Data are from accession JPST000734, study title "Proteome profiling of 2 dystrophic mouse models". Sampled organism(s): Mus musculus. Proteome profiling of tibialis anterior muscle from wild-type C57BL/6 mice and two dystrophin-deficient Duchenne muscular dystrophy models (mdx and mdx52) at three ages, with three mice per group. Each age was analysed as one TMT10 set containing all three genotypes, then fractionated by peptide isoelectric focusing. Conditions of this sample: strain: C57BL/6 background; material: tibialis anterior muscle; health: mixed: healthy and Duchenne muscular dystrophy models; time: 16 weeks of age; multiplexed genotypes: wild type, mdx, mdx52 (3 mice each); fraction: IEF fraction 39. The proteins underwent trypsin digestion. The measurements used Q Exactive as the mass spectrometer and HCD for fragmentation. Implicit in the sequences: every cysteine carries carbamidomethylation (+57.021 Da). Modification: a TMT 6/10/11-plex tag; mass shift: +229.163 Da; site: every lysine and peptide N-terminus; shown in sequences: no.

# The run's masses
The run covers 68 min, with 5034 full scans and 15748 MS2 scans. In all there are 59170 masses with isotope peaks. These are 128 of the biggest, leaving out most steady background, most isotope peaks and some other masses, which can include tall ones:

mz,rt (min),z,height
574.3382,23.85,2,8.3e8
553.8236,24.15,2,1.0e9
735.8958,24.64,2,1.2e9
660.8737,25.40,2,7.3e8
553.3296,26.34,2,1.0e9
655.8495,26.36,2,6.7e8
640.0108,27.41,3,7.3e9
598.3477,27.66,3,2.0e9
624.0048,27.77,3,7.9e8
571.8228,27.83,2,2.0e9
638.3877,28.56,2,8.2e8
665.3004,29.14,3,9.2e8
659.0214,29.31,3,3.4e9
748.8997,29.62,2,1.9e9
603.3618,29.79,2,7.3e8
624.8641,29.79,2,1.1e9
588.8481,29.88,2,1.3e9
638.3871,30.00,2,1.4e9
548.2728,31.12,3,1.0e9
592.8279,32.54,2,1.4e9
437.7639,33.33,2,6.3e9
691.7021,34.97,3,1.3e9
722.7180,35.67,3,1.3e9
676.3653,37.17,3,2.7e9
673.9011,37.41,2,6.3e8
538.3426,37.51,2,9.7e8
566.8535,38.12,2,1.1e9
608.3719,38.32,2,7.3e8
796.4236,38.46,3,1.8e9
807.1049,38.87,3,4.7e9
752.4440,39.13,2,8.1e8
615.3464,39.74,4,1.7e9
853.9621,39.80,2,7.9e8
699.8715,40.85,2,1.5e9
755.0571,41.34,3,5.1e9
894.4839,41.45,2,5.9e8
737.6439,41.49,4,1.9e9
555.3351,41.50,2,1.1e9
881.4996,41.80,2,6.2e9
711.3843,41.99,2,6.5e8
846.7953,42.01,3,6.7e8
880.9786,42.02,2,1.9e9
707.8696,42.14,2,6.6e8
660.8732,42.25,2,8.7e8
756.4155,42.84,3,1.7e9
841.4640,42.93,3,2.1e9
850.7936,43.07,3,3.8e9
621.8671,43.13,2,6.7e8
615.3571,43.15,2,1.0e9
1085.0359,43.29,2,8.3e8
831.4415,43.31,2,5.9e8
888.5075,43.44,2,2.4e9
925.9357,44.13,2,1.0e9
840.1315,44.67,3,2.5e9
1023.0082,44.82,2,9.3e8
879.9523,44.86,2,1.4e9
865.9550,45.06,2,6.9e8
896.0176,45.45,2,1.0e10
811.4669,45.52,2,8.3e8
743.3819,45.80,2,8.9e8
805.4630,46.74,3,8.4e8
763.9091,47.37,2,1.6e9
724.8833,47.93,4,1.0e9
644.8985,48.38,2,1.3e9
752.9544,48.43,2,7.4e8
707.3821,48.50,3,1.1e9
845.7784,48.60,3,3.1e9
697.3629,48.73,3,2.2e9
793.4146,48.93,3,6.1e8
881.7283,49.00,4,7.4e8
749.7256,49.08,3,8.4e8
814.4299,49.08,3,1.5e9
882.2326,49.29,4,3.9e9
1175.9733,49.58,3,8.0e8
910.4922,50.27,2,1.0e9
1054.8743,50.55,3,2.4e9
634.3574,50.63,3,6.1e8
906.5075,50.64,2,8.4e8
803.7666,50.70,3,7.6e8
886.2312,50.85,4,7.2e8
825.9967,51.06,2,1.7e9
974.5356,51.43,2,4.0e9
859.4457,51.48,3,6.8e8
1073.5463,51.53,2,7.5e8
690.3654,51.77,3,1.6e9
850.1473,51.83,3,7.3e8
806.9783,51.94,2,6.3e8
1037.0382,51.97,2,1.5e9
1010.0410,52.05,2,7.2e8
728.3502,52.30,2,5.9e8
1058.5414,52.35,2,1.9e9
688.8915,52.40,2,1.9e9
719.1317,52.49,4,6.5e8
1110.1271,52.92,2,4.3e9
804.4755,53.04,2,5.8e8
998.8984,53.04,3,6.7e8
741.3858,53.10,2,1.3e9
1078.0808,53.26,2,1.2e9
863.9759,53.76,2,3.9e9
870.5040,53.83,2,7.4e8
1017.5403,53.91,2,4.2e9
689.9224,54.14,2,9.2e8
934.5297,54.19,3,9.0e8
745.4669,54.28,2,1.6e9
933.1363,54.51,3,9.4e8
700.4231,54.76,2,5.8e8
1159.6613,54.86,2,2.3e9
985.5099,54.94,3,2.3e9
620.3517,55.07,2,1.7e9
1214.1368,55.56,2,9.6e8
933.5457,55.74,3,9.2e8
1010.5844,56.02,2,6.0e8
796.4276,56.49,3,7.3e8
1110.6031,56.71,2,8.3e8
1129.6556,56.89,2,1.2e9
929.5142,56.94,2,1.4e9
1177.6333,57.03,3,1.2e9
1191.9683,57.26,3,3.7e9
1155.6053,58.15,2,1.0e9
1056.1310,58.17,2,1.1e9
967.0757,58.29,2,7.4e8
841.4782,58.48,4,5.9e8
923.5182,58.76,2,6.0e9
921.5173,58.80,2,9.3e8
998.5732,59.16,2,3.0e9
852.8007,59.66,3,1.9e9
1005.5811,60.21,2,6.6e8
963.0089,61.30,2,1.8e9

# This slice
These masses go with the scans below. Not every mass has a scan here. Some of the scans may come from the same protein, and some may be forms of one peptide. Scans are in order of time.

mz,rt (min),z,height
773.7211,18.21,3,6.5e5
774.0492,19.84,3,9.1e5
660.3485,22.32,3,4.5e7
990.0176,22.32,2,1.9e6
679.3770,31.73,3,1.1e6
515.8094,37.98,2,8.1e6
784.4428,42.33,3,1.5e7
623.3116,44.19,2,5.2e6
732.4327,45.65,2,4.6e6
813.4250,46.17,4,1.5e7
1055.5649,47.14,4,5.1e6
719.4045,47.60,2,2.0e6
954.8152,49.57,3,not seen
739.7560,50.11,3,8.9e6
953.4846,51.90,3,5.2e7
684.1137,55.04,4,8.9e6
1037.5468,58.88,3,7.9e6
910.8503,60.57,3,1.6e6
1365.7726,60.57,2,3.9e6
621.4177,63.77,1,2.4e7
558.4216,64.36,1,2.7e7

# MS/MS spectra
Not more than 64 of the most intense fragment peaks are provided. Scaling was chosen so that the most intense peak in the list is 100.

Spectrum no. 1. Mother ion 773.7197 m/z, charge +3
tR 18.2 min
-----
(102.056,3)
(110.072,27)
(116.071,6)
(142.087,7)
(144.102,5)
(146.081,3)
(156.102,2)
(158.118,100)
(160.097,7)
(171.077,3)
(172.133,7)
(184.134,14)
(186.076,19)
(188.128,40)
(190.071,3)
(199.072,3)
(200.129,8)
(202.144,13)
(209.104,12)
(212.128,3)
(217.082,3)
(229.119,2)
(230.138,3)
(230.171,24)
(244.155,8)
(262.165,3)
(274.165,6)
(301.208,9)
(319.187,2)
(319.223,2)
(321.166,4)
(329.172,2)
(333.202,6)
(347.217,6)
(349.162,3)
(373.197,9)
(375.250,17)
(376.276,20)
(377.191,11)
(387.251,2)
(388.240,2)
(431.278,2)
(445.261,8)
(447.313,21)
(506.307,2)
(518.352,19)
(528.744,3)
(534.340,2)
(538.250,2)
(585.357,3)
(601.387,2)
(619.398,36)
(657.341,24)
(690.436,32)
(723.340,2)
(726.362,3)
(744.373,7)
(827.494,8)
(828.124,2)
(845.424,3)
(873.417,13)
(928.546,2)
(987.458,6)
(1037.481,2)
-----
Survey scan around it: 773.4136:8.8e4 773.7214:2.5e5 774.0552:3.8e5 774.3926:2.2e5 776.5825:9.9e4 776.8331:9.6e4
Candidate: ASGPDSENSETSTHATAAK [confident]
Peak labels: imm(E) (102.056) | imm(H) (110.072) | whole tag (230.171) | b1 (301.208) | y1 (376.276) | b2 (388.240) | b3 (445.261) | y2 (447.313) | y3 (518.352) | y4-H2O (601.387) | y4 (619.398) | b5 (657.341) | y5 (690.436) | b6-H2O (726.362) | b6 (744.373) | y6 (827.494) | a7 (845.424) | b7 (873.417) | y7 (928.546) | b8 (987.458)

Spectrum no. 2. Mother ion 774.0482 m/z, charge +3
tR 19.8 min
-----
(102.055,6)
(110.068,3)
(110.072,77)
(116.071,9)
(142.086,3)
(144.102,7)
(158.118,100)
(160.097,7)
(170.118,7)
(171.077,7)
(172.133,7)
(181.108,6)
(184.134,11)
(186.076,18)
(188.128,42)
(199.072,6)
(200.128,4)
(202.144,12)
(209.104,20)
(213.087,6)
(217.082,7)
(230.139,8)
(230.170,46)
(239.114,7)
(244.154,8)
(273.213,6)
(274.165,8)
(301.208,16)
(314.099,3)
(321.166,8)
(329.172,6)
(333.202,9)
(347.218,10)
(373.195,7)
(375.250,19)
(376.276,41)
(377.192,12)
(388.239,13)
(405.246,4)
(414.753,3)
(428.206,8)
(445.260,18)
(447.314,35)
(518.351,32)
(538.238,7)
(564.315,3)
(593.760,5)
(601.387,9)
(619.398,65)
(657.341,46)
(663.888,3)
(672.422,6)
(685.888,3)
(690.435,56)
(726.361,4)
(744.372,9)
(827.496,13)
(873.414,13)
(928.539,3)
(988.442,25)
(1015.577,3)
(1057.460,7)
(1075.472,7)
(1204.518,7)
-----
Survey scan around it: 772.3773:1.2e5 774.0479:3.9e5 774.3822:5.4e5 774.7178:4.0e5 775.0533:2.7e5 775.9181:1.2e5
Compared with scan 1, this peptide measures about 0.99 Da heavier. Shared peaks include scan 1's b7, y1, y2, y3, y4, y5, y6 and y7. Moved by the same mass: that scan's b8 to 988.442.
Candidate: ASGPDSEN[Deamidated]SETSTHATAAK [confident]
Peak labels: imm(E) (102.055) | imm(H) (110.072) | internal HA-CO (181.108) | internal SE-H2O (199.072) | internal HA (209.104) | internal PD (213.087) | internal SE (217.082) | whole tag (230.170) | internal TH (239.114) | a1 (273.213) | b1 (301.208) | y1 (376.276) | b2 (388.239) | y6-H2O++ (405.246) | b3 (445.260) | y2 (447.314) | y3 (518.351) | y4-H2O (601.387) | y4 (619.398) | b5 (657.341) | y5-H2O (672.422) | y5 (690.435) | b6-H2O (726.361) | b6 (744.372) | y6 (827.496) | b7 (873.414) | y7 (928.539) | b8 (988.442) | y8 (1015.577) | b9-H2O (1057.460) | b9 (1075.472) | b10 (1204.518)

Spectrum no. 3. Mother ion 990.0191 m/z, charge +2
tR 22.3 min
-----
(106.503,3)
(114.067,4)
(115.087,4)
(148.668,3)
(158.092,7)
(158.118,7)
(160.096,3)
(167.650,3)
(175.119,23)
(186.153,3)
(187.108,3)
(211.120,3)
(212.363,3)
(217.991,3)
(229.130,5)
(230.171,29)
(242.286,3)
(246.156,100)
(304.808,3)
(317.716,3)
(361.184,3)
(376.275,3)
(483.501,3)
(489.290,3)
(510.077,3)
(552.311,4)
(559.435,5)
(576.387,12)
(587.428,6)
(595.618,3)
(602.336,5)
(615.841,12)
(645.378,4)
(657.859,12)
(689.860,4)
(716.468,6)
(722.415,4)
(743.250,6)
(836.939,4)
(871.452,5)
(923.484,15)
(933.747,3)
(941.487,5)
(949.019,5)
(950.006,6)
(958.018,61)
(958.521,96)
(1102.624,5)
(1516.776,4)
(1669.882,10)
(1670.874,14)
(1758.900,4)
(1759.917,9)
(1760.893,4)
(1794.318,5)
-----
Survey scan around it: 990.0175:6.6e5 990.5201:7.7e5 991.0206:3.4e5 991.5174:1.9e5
Candidate: KEEEQQM[Oxidation]LQDAR [confident]
Peak labels: y1-NH3 (158.092) | y1 (175.119) | y2-NH3 (229.130) | whole tag (230.171) | y2 (246.156) | y3 (361.184) | a1 (559.435) | b1 (587.428) | b6++ (615.841) | b2 (716.468) | y8-CH4SO (941.487) | precursor-CH4SO++ (958.018) | precursor-CH4SO++ M+1 (958.521) | b5 (1102.624) | b10-CH4SO (1669.882) | b10-CH4SO M+1 (1670.874)

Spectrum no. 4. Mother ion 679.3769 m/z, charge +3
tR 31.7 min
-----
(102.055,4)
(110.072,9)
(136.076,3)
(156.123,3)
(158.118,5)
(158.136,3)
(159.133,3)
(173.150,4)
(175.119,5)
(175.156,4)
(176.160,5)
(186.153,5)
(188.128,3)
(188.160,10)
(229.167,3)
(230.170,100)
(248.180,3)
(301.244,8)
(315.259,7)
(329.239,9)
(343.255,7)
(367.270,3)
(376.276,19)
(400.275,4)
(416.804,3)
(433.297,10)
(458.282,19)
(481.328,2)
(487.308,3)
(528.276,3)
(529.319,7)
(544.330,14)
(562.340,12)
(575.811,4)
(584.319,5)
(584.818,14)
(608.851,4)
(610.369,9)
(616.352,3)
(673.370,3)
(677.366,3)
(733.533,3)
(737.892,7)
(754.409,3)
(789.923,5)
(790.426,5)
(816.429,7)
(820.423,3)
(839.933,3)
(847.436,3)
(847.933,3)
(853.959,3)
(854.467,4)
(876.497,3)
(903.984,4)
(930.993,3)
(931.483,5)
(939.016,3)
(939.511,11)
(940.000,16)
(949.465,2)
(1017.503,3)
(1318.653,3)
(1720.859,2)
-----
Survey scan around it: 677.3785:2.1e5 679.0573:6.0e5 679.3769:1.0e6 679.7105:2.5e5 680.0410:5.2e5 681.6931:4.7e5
Candidate: IDASKNEE[Methyl]DEGK [fairly confident]
Peak labels: imm(E) (102.055) | whole tag (230.170) | a1 (315.259) | b1 (343.255) | y1 (376.276) | y2 (433.297) | b2 (458.282) | b5++ (487.308) | b3 (529.319) | b6++ (544.330) | y3 (562.340) | b7++ (608.851) | b4 (616.352) | precursor-H2O+++ (673.370) | y4 (677.366) | b9++ (737.892) | y9++ (754.409) | y10++ (789.923) | y10++ M+1 (790.426) | y5 (820.423) | y11++ (847.436) | y11++ M+1 (847.933) | y6 (949.465)

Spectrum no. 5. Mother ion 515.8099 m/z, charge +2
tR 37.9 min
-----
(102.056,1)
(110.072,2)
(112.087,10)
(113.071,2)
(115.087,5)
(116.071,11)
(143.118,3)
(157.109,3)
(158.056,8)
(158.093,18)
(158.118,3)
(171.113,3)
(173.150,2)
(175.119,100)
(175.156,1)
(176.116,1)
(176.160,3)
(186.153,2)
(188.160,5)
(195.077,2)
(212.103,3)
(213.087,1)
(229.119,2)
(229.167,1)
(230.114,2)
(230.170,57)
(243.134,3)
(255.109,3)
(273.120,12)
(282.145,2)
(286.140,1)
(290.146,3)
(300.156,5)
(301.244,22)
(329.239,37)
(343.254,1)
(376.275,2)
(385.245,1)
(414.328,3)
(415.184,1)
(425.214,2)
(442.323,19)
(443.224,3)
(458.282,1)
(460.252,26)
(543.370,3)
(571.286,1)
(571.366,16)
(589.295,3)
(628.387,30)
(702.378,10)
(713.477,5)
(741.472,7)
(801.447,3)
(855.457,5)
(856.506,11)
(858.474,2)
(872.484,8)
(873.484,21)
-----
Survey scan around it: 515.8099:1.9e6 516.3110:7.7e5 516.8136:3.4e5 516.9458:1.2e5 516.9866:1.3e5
Candidate: VIEGLDR [confident]
Peak labels: imm(E) (102.056) | imm(R-NH3) (112.087) | internal GL-CO (143.118) | y1-H2O (157.109) | y1-NH3 (158.093) | internal GL (171.113) | y1 (175.119) | internal LD (229.119) | whole tag (230.170) | internal IE (243.134) | y2-NH3 (273.120) | internal IEG-H2O (282.145) | internal GLD (286.140) | y2 (290.146) | internal IEG (300.156) | a1 (301.244) | b1 (329.239) | a2 (414.328) | internal EGLD (415.184) | b2 (442.323) | y4-NH3 (443.224) | y4 (460.252) | a3 (543.370) | y5-H2O (571.286) | b3 (571.366) | y5 (589.295) | b4 (628.387) | y6 (702.378) | a5 (713.477) | b5 (741.472) | b6 (856.506)

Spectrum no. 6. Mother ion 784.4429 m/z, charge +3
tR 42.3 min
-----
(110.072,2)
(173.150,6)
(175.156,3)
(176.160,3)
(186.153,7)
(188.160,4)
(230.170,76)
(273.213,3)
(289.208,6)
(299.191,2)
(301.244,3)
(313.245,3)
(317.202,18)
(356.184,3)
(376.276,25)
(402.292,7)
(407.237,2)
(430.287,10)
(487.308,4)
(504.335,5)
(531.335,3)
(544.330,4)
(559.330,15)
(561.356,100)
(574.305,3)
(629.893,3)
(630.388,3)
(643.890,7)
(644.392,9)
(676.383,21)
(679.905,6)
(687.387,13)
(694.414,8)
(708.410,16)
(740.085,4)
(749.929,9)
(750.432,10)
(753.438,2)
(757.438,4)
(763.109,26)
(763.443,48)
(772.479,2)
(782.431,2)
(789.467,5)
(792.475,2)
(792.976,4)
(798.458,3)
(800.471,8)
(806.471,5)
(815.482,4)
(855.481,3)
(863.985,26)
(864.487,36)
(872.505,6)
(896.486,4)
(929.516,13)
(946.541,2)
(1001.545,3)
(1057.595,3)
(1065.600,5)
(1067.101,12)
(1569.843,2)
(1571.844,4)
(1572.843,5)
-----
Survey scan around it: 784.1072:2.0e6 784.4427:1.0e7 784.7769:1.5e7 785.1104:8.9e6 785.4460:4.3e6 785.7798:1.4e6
Candidate: SIEQLEKEM[Oxidation]LN[Deamidated]GQK [confident]
Peak labels: whole tag (230.170) | a1 (289.208) | b1 (317.202) | y1 (376.276) | a2 (402.292) | b2 (430.287) | y2-NH3 (487.308) | y2 (504.335) | a3 (531.335) | y3-NH3 (544.330) | b3 (559.330) | y3 (561.356) | b7++ (643.890) | b7++ M+1 (644.392) | y4 (676.383) | b4 (687.387) | b8++ (708.410) | precursor-CH4SO+++ (763.109) | precursor-CH4SO+++ M+1 (763.443) | a5 (772.479) | y5 (789.467) | b5 (800.471) | y6-CH4SO (872.505) | b6 (929.516) | y7-CH4SO (1001.545)

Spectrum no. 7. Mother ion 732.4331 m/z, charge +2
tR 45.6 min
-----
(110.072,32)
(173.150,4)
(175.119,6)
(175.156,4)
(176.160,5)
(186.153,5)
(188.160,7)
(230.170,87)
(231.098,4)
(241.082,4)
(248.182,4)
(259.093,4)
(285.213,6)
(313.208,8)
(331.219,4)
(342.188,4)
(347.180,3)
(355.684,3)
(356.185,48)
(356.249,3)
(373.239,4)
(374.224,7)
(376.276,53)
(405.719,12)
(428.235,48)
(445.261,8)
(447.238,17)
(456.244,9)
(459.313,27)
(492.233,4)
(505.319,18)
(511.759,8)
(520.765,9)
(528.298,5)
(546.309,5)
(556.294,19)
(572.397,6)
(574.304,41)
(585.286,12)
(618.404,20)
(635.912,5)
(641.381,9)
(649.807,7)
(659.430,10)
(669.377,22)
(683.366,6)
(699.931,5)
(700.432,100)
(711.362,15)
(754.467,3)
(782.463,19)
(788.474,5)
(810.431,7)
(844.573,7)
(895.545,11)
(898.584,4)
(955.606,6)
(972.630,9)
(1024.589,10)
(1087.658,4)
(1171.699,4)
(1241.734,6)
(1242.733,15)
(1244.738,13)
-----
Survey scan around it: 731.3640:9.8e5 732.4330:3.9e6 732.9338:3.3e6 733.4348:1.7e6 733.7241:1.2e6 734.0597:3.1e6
Candidate: M[Oxidation]DQLLLEK [fairly confident]
Peak labels: whole tag (230.170) | y1 (376.276) | b2-CH4SO (428.235) | b2 (492.233) | y2 (505.319) | b3-CH4SO (556.294) | y3 (618.404) | b4-CH4SO (669.377) | precursor-CH4SO++ (700.432) | b5-CH4SO (782.463) | y5 (844.573) | b6-CH4SO (895.545) | y6-NH3 (955.606) | y6 (972.630) | b7-CH4SO (1024.589) | y7 (1087.658)

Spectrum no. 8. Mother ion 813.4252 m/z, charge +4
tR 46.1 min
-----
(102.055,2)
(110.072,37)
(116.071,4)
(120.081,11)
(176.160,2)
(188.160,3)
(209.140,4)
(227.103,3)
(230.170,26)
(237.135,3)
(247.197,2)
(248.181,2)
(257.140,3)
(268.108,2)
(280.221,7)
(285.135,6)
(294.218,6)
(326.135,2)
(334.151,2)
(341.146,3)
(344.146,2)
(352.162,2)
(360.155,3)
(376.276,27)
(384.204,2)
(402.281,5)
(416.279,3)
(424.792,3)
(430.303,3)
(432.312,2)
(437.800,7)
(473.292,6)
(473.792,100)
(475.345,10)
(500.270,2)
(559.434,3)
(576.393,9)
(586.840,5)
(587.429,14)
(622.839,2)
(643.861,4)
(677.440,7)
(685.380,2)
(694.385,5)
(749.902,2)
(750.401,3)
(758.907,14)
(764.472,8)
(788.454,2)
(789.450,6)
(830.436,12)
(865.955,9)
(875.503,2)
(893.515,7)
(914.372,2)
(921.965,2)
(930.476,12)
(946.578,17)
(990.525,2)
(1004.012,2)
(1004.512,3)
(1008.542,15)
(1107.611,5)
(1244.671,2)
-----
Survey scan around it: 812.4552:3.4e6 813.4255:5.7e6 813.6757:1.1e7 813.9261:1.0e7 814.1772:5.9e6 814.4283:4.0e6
Candidate: KPFDPENTEE[Methyl]AEFHVDESTTVK [fairly confident]; alternatively KPFDPENTE[Methyl]EAEFHVDESTTVK [doubtful]
Peak labels under the best match: imm(E) (102.055) | imm(H) (110.072) | imm(F) (120.081) | internal HV-CO (209.140) | internal PE (227.103) | whole tag (230.170) | internal HV (237.135) | internal FH-CO (257.140) | internal FH (285.135) | b1++ (294.218) | internal EE[Methyl]A-H2O (326.135) | internal PEN (341.146) | internal EE[Methyl]A (344.146) | internal HVD (352.162) | internal PFD (360.155) | y1 (376.276) | internal FHV (384.204) | b3++ (416.279) | b4++ (473.792) | y2 (475.345) | a1 (559.434) | y3 (576.393) | b6++ (586.840) | b1 (587.429) | y9++ (622.839) | b7++ (643.861) | y4 (677.440) | b8-H2O++ (685.380) | b8++ (694.385) | b9-H2O++ (749.902) | b9-H2O++ M+1 (750.401) | b9++ (758.907) | y5 (764.472) | b10++ (830.436) | b11++ (865.955) | y6-H2O (875.503) | y6 (893.515) | b12-NH3++ (921.965) | b12++ (930.476) | b4 (946.578) | y7-H2O (990.525) | b13++ (1004.012) | b13++ M+1 (1004.512) | y7 (1008.542) | y8 (1107.611) | y9 (1244.671)

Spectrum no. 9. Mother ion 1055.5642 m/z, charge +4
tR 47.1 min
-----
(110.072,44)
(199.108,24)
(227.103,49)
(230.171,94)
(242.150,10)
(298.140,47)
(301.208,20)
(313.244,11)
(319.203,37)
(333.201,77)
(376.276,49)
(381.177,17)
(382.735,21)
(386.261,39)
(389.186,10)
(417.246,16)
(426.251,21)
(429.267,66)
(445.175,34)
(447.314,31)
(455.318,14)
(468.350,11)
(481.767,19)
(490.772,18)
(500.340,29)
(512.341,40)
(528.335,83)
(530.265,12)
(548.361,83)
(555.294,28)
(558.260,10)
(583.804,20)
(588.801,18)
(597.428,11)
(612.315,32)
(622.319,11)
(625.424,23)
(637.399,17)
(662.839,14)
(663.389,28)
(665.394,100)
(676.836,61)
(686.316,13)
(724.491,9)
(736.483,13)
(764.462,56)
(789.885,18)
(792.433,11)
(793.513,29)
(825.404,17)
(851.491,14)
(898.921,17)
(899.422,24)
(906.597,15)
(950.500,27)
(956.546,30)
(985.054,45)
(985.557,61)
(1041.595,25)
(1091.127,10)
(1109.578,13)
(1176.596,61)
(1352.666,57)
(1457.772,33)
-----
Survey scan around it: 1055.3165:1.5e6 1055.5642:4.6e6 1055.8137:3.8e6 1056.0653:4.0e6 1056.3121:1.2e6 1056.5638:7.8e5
Candidate: AQVHVSEEGGEPEAM[Oxidation]LQVLGPKPALPEGTEDTAK via the M+1 peak [confident]
Peak labels: imm(H) (110.072) | internal EP-CO (199.108) | internal EP (227.103) | whole tag (230.171) | internal LQ (242.150) | internal PEA (298.140) | b1 (301.208) | b4++ (333.201) | y1 (376.276) | b5++ (382.735) | internal M[Oxidation]LQ (389.186) | b6-H2O++ (417.246) | b6++ (426.251) | b2 (429.267) | internal PEAM[Oxidation] (445.175) | y2 (447.314) | internal PK (455.318) | b7-H2O++ (481.767) | b7++ (490.772) | a3 (500.340) | internal GPK (512.341) | b3 (528.335) | y3 (548.361) | b8++ (555.294) | internal PEAM[Oxidation]L (558.260) | b9++ (583.804) | y9++ (588.801) | b10++ (612.315) | internal LGPK (625.424) | a4 (637.399) | y4 (663.389) | b4 (665.394) | b11++ (676.836) | internal PEAM[Oxidation]LQ (686.316) | b5 (764.462) | b13++ (789.885) | y5 (792.433) | b14++ (825.404) | b6 (851.491) | b15++ (898.921) | b15++ M+1 (899.422) | y7 (950.500) | y14++ (956.546) | y15++ (985.054) | y15++ M+1 (985.557) | y16++ (1041.595) | y17++ (1091.127) | b8 (1109.578) | y9 (1176.596) | b11 (1352.666) | y12 (1457.772)

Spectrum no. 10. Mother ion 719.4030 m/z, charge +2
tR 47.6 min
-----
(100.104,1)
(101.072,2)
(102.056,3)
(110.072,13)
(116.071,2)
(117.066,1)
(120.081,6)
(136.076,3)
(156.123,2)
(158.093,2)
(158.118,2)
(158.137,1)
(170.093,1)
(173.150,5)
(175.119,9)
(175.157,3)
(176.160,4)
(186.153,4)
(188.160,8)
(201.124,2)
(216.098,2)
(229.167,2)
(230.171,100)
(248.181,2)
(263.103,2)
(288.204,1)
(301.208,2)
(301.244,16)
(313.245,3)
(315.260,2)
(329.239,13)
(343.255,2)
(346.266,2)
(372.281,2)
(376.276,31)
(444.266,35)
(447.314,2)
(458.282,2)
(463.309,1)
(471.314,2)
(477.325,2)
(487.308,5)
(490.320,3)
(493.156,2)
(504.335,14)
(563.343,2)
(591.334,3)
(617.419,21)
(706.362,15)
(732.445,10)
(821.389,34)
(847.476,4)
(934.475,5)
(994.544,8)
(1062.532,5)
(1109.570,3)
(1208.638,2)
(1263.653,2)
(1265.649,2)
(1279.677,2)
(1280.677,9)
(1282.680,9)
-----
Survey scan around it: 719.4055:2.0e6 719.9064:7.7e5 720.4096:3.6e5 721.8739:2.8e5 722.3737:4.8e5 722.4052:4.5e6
Candidate: VDFDDIQK [confident]
Peak labels: imm(Q) (101.072) | imm(F) (120.081) | whole tag (230.171) | internal DF (263.103) | a1 (301.244) | b1 (329.239) | y1 (376.276) | b2 (444.266) | y2-NH3 (487.308) | internal DFDD (493.156) | y2 (504.335) | a3 (563.343) | b3 (591.334) | y3 (617.419) | b4 (706.362) | y4 (732.445) | b5 (821.389) | y5 (847.476) | b6 (934.475) | y6 (994.544) | b7 (1062.532) | y7 (1109.570)

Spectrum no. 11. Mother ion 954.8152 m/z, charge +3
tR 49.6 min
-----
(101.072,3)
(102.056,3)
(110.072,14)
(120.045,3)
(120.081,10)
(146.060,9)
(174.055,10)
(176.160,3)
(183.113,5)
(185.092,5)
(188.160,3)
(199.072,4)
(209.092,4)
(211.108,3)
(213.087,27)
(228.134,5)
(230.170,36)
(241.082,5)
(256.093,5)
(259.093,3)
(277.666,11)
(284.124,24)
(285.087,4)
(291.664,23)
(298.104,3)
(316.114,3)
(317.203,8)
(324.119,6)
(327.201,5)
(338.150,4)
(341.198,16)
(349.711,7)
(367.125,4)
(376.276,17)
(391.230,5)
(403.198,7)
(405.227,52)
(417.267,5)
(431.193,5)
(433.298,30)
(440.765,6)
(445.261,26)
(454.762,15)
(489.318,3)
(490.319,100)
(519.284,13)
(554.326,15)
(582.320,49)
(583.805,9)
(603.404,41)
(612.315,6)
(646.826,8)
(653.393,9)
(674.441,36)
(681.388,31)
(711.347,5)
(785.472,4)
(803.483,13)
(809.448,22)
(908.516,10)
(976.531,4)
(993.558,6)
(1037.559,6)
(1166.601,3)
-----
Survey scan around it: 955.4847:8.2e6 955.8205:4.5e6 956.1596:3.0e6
Candidate: SQHVQVEEGSEPDAFW[Trp->Kynurenin]EALGGK [fairly confident]
Peak labels: imm(Q) (101.072) | imm(E) (102.056) | imm(H) (110.072) | imm(F) (120.081) | internal PD-CO (185.092) | internal PD (213.087) | internal VQ (228.134) | whole tag (230.170) | internal EE-H2O (241.082) | internal EE (259.093) | internal PDA (284.124) | b3++ (291.664) | internal EEG-H2O (298.104) | internal EEG (316.114) | b1 (317.203) | internal VQV (327.201) | internal FW[Trp->Kynurenin] (338.150) | b4++ (341.198) | y1 (376.276) | b5++ (405.227) | a2 (417.267) | internal PDAF (431.193) | y2 (433.298) | b2 (445.261) | b6++ (454.762) | y3 (490.319) | b7++ (519.284) | a3 (554.326) | b3 (582.320) | b8++ (583.805) | y4 (603.404) | b9++ (612.315) | b10-H2O++ (646.826) | a4 (653.393) | y5 (674.441) | b4 (681.388) | b11-H2O++ (711.347) | y6-H2O (785.472) | y6 (803.483) | b5 (809.448) | b6 (908.516) | y7-NH3 (976.531) | y7 (993.558) | b7 (1037.559) | b8 (1166.601)

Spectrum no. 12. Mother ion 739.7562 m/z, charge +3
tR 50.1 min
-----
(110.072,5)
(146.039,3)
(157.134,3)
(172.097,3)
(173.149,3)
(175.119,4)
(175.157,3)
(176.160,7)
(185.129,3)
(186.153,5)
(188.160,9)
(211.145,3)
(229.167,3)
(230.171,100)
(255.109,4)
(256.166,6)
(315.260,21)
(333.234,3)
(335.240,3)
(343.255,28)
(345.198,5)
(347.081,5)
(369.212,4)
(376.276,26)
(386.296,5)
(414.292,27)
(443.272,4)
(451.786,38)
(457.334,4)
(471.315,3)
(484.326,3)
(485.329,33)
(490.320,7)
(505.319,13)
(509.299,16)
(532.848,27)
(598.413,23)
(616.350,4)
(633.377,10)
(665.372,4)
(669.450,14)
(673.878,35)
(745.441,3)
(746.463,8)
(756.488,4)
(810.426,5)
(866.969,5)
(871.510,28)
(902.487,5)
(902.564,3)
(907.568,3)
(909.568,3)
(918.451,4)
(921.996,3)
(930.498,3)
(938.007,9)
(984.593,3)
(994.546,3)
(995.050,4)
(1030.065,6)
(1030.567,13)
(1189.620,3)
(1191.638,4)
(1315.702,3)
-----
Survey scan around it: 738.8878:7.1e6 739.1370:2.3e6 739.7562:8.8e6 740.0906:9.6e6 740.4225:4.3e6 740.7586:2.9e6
Candidate: LAALASDISEDRLQEK [confident]
Peak labels: internal AL-CO (157.134) | internal AL (185.129) | whole tag (230.171) | internal AAL (256.166) | a1 (315.260) | b1 (343.255) | y1 (376.276) | a2 (386.296) | b2 (414.292) | y5-NH3++ (443.272) | y5++ (451.786) | a3 (457.334) | b3 (485.329) | y2 (505.319) | y6++ (509.299) | b4 (598.413) | y3-NH3 (616.350) | y3 (633.377) | b5 (669.450) | y9++ (673.878) | y4 (746.463) | b6 (756.488) | y12++ (810.426) | y13++ (866.969) | b7 (871.510) | y14++ (902.487) | y5 (902.564) | y15++ (938.007) | b8 (984.593) | b11 (1315.702)

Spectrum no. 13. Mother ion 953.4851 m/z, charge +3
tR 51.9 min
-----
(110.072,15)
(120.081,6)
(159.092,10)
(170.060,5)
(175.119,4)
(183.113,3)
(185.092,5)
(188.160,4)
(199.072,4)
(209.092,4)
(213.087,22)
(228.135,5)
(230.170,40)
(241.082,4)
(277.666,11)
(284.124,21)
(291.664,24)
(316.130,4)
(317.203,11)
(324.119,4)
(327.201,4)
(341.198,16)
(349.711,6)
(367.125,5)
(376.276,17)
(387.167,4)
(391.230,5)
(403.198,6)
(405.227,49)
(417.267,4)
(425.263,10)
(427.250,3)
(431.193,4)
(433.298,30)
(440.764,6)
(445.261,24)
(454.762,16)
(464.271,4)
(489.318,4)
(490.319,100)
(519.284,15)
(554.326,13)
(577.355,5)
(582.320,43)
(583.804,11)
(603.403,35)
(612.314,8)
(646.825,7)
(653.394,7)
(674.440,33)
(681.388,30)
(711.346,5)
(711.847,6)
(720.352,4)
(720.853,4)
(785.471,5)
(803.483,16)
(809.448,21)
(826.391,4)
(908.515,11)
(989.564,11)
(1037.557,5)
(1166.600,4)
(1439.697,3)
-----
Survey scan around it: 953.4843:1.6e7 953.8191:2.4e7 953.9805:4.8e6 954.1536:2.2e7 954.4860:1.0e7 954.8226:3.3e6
Against scan 11, this peptide measures about 3.99 Da lighter. Shared peaks include scan 11's b8++, b9++, y1, y2, y3, y4, y5 and y6. Moved by the same mass: scan 11's y7 to 989.564.
Candidate: SQHVQVEEGSEPDAFWEALGGK [confident]
Peak labels: imm(H) (110.072) | imm(F) (120.081) | imm(W) (159.092) | internal PD-CO (185.092) | internal PD (213.087) | internal VQ (228.135) | whole tag (230.170) | internal PDA (284.124) | b3++ (291.664) | internal WE (316.130) | b1 (317.203) | internal VQV (327.201) | b4++ (341.198) | y1 (376.276) | internal WEA (387.167) | b5++ (405.227) | a2 (417.267) | b2-H2O (427.250) | internal PDAF (431.193) | y2 (433.298) | b2 (445.261) | b6++ (454.762) | y3 (490.319) | b7++ (519.284) | a3 (554.326) | b3 (582.320) | b8++ (583.804) | y4 (603.403) | b9++ (612.314) | b10-H2O++ (646.825) | a4 (653.394) | y5 (674.440) | b4 (681.388) | b11-H2O++ (711.346) | b11-H2O++ M+1 (711.847) | b11++ (720.352) | b11++ M+1 (720.853) | y6-H2O (785.471) | y6 (803.483) | b5 (809.448) | b13++ (826.391) | b6 (908.515) | y7 (989.564) | b7 (1037.557) | b8 (1166.600) | b11 (1439.697)

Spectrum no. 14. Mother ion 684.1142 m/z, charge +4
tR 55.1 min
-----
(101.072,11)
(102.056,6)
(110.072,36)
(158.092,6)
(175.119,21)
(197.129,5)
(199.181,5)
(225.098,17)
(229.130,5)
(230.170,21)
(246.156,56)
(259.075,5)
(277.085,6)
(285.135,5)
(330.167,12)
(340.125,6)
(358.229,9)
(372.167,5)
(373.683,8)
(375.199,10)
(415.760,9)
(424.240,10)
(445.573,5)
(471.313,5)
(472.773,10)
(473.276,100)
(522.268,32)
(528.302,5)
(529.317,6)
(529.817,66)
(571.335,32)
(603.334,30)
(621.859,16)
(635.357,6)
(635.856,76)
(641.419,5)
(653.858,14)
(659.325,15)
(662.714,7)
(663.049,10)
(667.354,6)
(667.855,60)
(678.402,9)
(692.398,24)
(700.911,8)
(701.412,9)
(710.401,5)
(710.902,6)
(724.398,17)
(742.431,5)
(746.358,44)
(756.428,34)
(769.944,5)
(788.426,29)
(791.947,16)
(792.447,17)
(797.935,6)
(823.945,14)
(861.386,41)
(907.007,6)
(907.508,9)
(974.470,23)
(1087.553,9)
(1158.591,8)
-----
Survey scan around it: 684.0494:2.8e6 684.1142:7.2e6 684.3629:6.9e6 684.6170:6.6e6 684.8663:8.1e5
Candidate: QN[Deamidated]KDLM[Oxidation]ELQALIDSHFEAR [fairly confident]
Peak labels: imm(Q) (101.072) | imm(E) (102.056) | imm(H) (110.072) | y1-NH3 (158.092) | y1 (175.119) | internal SH (225.098) | y2-NH3 (229.130) | whole tag (230.170) | y2 (246.156) | internal M[Oxidation]E-H2O (259.075) | internal M[Oxidation]E (277.085) | internal HF (285.135) | y5++ (330.167) | internal DSH (340.125) | b1 (358.229) | internal SHF (372.167) | y6++ (373.683) | y3 (375.199) | b3++ (415.760) | b4++ (473.276) | y4 (522.268) | b5++ (529.817) | b6++ (603.334) | y5 (659.325) | b7++ (667.855) | b8++ (724.398) | y6 (746.358) | b9++ (788.426) | b10++ (823.945) | y7 (861.386) | y8 (974.470) | y9 (1087.553) | y10 (1158.591)

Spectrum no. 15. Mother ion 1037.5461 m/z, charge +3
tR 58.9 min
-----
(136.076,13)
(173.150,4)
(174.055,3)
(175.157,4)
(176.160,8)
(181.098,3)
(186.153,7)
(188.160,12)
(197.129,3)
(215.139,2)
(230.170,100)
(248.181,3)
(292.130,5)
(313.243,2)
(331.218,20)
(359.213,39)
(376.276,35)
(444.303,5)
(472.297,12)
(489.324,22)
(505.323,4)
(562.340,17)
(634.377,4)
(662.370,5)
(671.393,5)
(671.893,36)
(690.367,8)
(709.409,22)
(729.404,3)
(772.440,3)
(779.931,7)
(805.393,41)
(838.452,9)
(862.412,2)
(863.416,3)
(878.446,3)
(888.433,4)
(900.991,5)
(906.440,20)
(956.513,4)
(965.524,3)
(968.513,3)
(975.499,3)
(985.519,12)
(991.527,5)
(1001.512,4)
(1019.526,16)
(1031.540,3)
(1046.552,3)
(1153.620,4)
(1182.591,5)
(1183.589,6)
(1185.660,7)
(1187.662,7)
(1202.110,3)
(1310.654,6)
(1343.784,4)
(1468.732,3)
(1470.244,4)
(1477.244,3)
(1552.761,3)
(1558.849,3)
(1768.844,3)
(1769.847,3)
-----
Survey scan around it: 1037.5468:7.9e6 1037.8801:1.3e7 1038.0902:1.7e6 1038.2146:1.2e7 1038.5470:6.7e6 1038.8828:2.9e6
Candidate: ELW[Dioxidation]DTLYQLETDKFEFGEK [fairly confident]
Peak labels: imm(Y) (136.076) | internal TL-H2O (197.129) | internal TL (215.139) | whole tag (230.170) | internal YQ (292.130) | a1 (331.218) | b1 (359.213) | y1 (376.276) | a2 (444.303) | b2 (472.297) | y2 (505.323) | y3 (562.340) | internal KFE (634.377) | a3 (662.370) | y7++ (671.893) | b3 (690.367) | y4 (709.409) | y8++ (729.404) | y9++ (779.931) | b4 (805.393) | y5 (838.452) | a5 (878.446) | b5-H2O (888.433) | y11++ (900.991) | b5 (906.440) | y12-NH3++ (956.513) | y6 (985.519) | a6 (991.527) | b6-H2O (1001.512) | b6 (1019.526) | precursor-H2O+++ (1031.540) | y13++ (1046.552) | y15++ (1153.620) | b7 (1182.591) | b7 M+1 (1183.589) | b8 (1310.654) | b10 (1552.761) | y9 (1558.849) | b12 (1768.844) | b12 M+1 (1769.847)

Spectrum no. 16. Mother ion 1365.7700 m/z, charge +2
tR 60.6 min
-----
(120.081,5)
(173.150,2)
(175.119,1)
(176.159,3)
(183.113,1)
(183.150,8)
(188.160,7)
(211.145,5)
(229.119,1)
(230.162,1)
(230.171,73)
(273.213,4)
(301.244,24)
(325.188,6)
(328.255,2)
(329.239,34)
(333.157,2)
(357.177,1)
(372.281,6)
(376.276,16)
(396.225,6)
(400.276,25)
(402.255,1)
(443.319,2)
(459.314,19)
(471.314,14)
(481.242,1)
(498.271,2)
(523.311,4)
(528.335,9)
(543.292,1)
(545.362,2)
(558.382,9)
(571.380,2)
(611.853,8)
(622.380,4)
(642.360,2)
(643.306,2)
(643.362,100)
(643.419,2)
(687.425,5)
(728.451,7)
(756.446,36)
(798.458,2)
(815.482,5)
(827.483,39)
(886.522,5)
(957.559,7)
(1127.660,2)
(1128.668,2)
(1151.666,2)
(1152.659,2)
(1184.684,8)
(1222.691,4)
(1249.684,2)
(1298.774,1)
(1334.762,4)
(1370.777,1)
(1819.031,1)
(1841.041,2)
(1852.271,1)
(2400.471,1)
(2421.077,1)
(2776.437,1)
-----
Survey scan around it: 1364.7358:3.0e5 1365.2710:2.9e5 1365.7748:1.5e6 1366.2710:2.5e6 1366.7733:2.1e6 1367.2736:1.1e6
Candidate: VAAGDLAPINAFIGGLAAQEVM[Oxidation]K [confident]
Peak labels: imm(F) (120.081) | internal PI-CO (183.150) | internal PI (211.145) | internal DL (229.119) | whole tag (230.171) | a1 (301.244) | internal PIN (325.188) | b1 (329.239) | internal NAF (333.157) | internal QEV (357.177) | a2 (372.281) | y1 (376.276) | internal APIN (396.225) | b2 (400.276) | a3 (443.319) | y2-CH4SO (459.314) | b3 (471.314) | y2 (523.311) | b4 (528.335) | internal PINAF (543.292) | y3-CH4SO (558.382) | y3 (622.380) | b5 (643.362) | y4-CH4SO (687.425) | a6 (728.451) | b6 (756.446) | y5-CH4SO (815.482) | b7 (827.483) | y6-CH4SO (886.522) | y7-CH4SO (957.559) | y9-CH4SO (1127.660) | y9-CH4SO M+1 (1128.668) | b10 (1151.666) | y10-CH4SO (1184.684) | b11 (1222.691)

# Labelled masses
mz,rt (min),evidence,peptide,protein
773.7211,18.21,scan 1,ASGPDSENSETSTHATAAK,Ppp1r12b
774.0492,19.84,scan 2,ASGPDSEN[Deamidated]SETSTHATAAK,Ppp1r12b
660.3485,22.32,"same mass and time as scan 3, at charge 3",KEEEQQM[Oxidation]LQDAR,Ppp1r12b
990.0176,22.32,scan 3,KEEEQQM[Oxidation]LQDAR,Ppp1r12b
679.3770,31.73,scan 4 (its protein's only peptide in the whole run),IDASKNEE[Methyl]DEGK,a variant or close relative of Hnrnpd (rests on one peptide)
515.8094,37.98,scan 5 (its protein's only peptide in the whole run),VIEGLDR,Fkbp10 (rests on one peptide)
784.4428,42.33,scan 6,SIEQLEKEM[Oxidation]LN[Deamidated]GQK,Gpd1
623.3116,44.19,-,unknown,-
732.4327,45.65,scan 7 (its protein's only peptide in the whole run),M[Oxidation]DQLLLEK,Golgb1 (rests on one peptide)
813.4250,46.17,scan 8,KPFDPENTEE[Methyl]AEFHVDESTTVK (site uncertain),Serpina1a (or a close relative)
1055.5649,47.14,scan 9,AQVHVSEEGGEPEAM[Oxidation]LQVLGPKPALPEGTEDTAK via the M+1 peak,Gsn
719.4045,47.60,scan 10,VDFDDIQK,Tnnt3
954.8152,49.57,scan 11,SQHVQVEEGSEPDAFW[Trp->Kynurenin]EALGGK,Gsn
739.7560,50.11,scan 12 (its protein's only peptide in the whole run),LAALASDISEDRLQEK,Nup133 (rests on one peptide)
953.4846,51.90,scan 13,SQHVQVEEGSEPDAFWEALGGK,Gsn
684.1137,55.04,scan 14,QN[Deamidated]KDLM[Oxidation]ELQALIDSHFEAR,Tnnt3
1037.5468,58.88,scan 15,ELW[Dioxidation]DTLYQLETDKFEFGEK,Tnnt3
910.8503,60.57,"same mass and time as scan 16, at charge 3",VAAGDLAPINAFIGGLAAQEVM[Oxidation]K,Uba1
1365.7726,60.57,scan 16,VAAGDLAPINAFIGGLAAQEVM[Oxidation]K,Uba1
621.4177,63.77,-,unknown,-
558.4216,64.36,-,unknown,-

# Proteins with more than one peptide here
- Scans 1, 2 and 3: 2 peptides of Protein phosphatase 1 regulatory subunit 12B (Ppp1r12b, Q8BG95). These scans cover residues 189-200 and 749-767 of its 976 residues.
- Scans 9, 11 and 13: 2 peptides of Gelsolin (Gsn, P13020). These scans cover residues 254-287 and 625-646 of its 780 residues.
- Scans 10, 14 and 15: 3 peptides of Troponin T, fast skeletal muscle (Tnnt3, Q9QZ47). These scans cover residues 68-75, 78-96 and 216-234 of its 272 residues.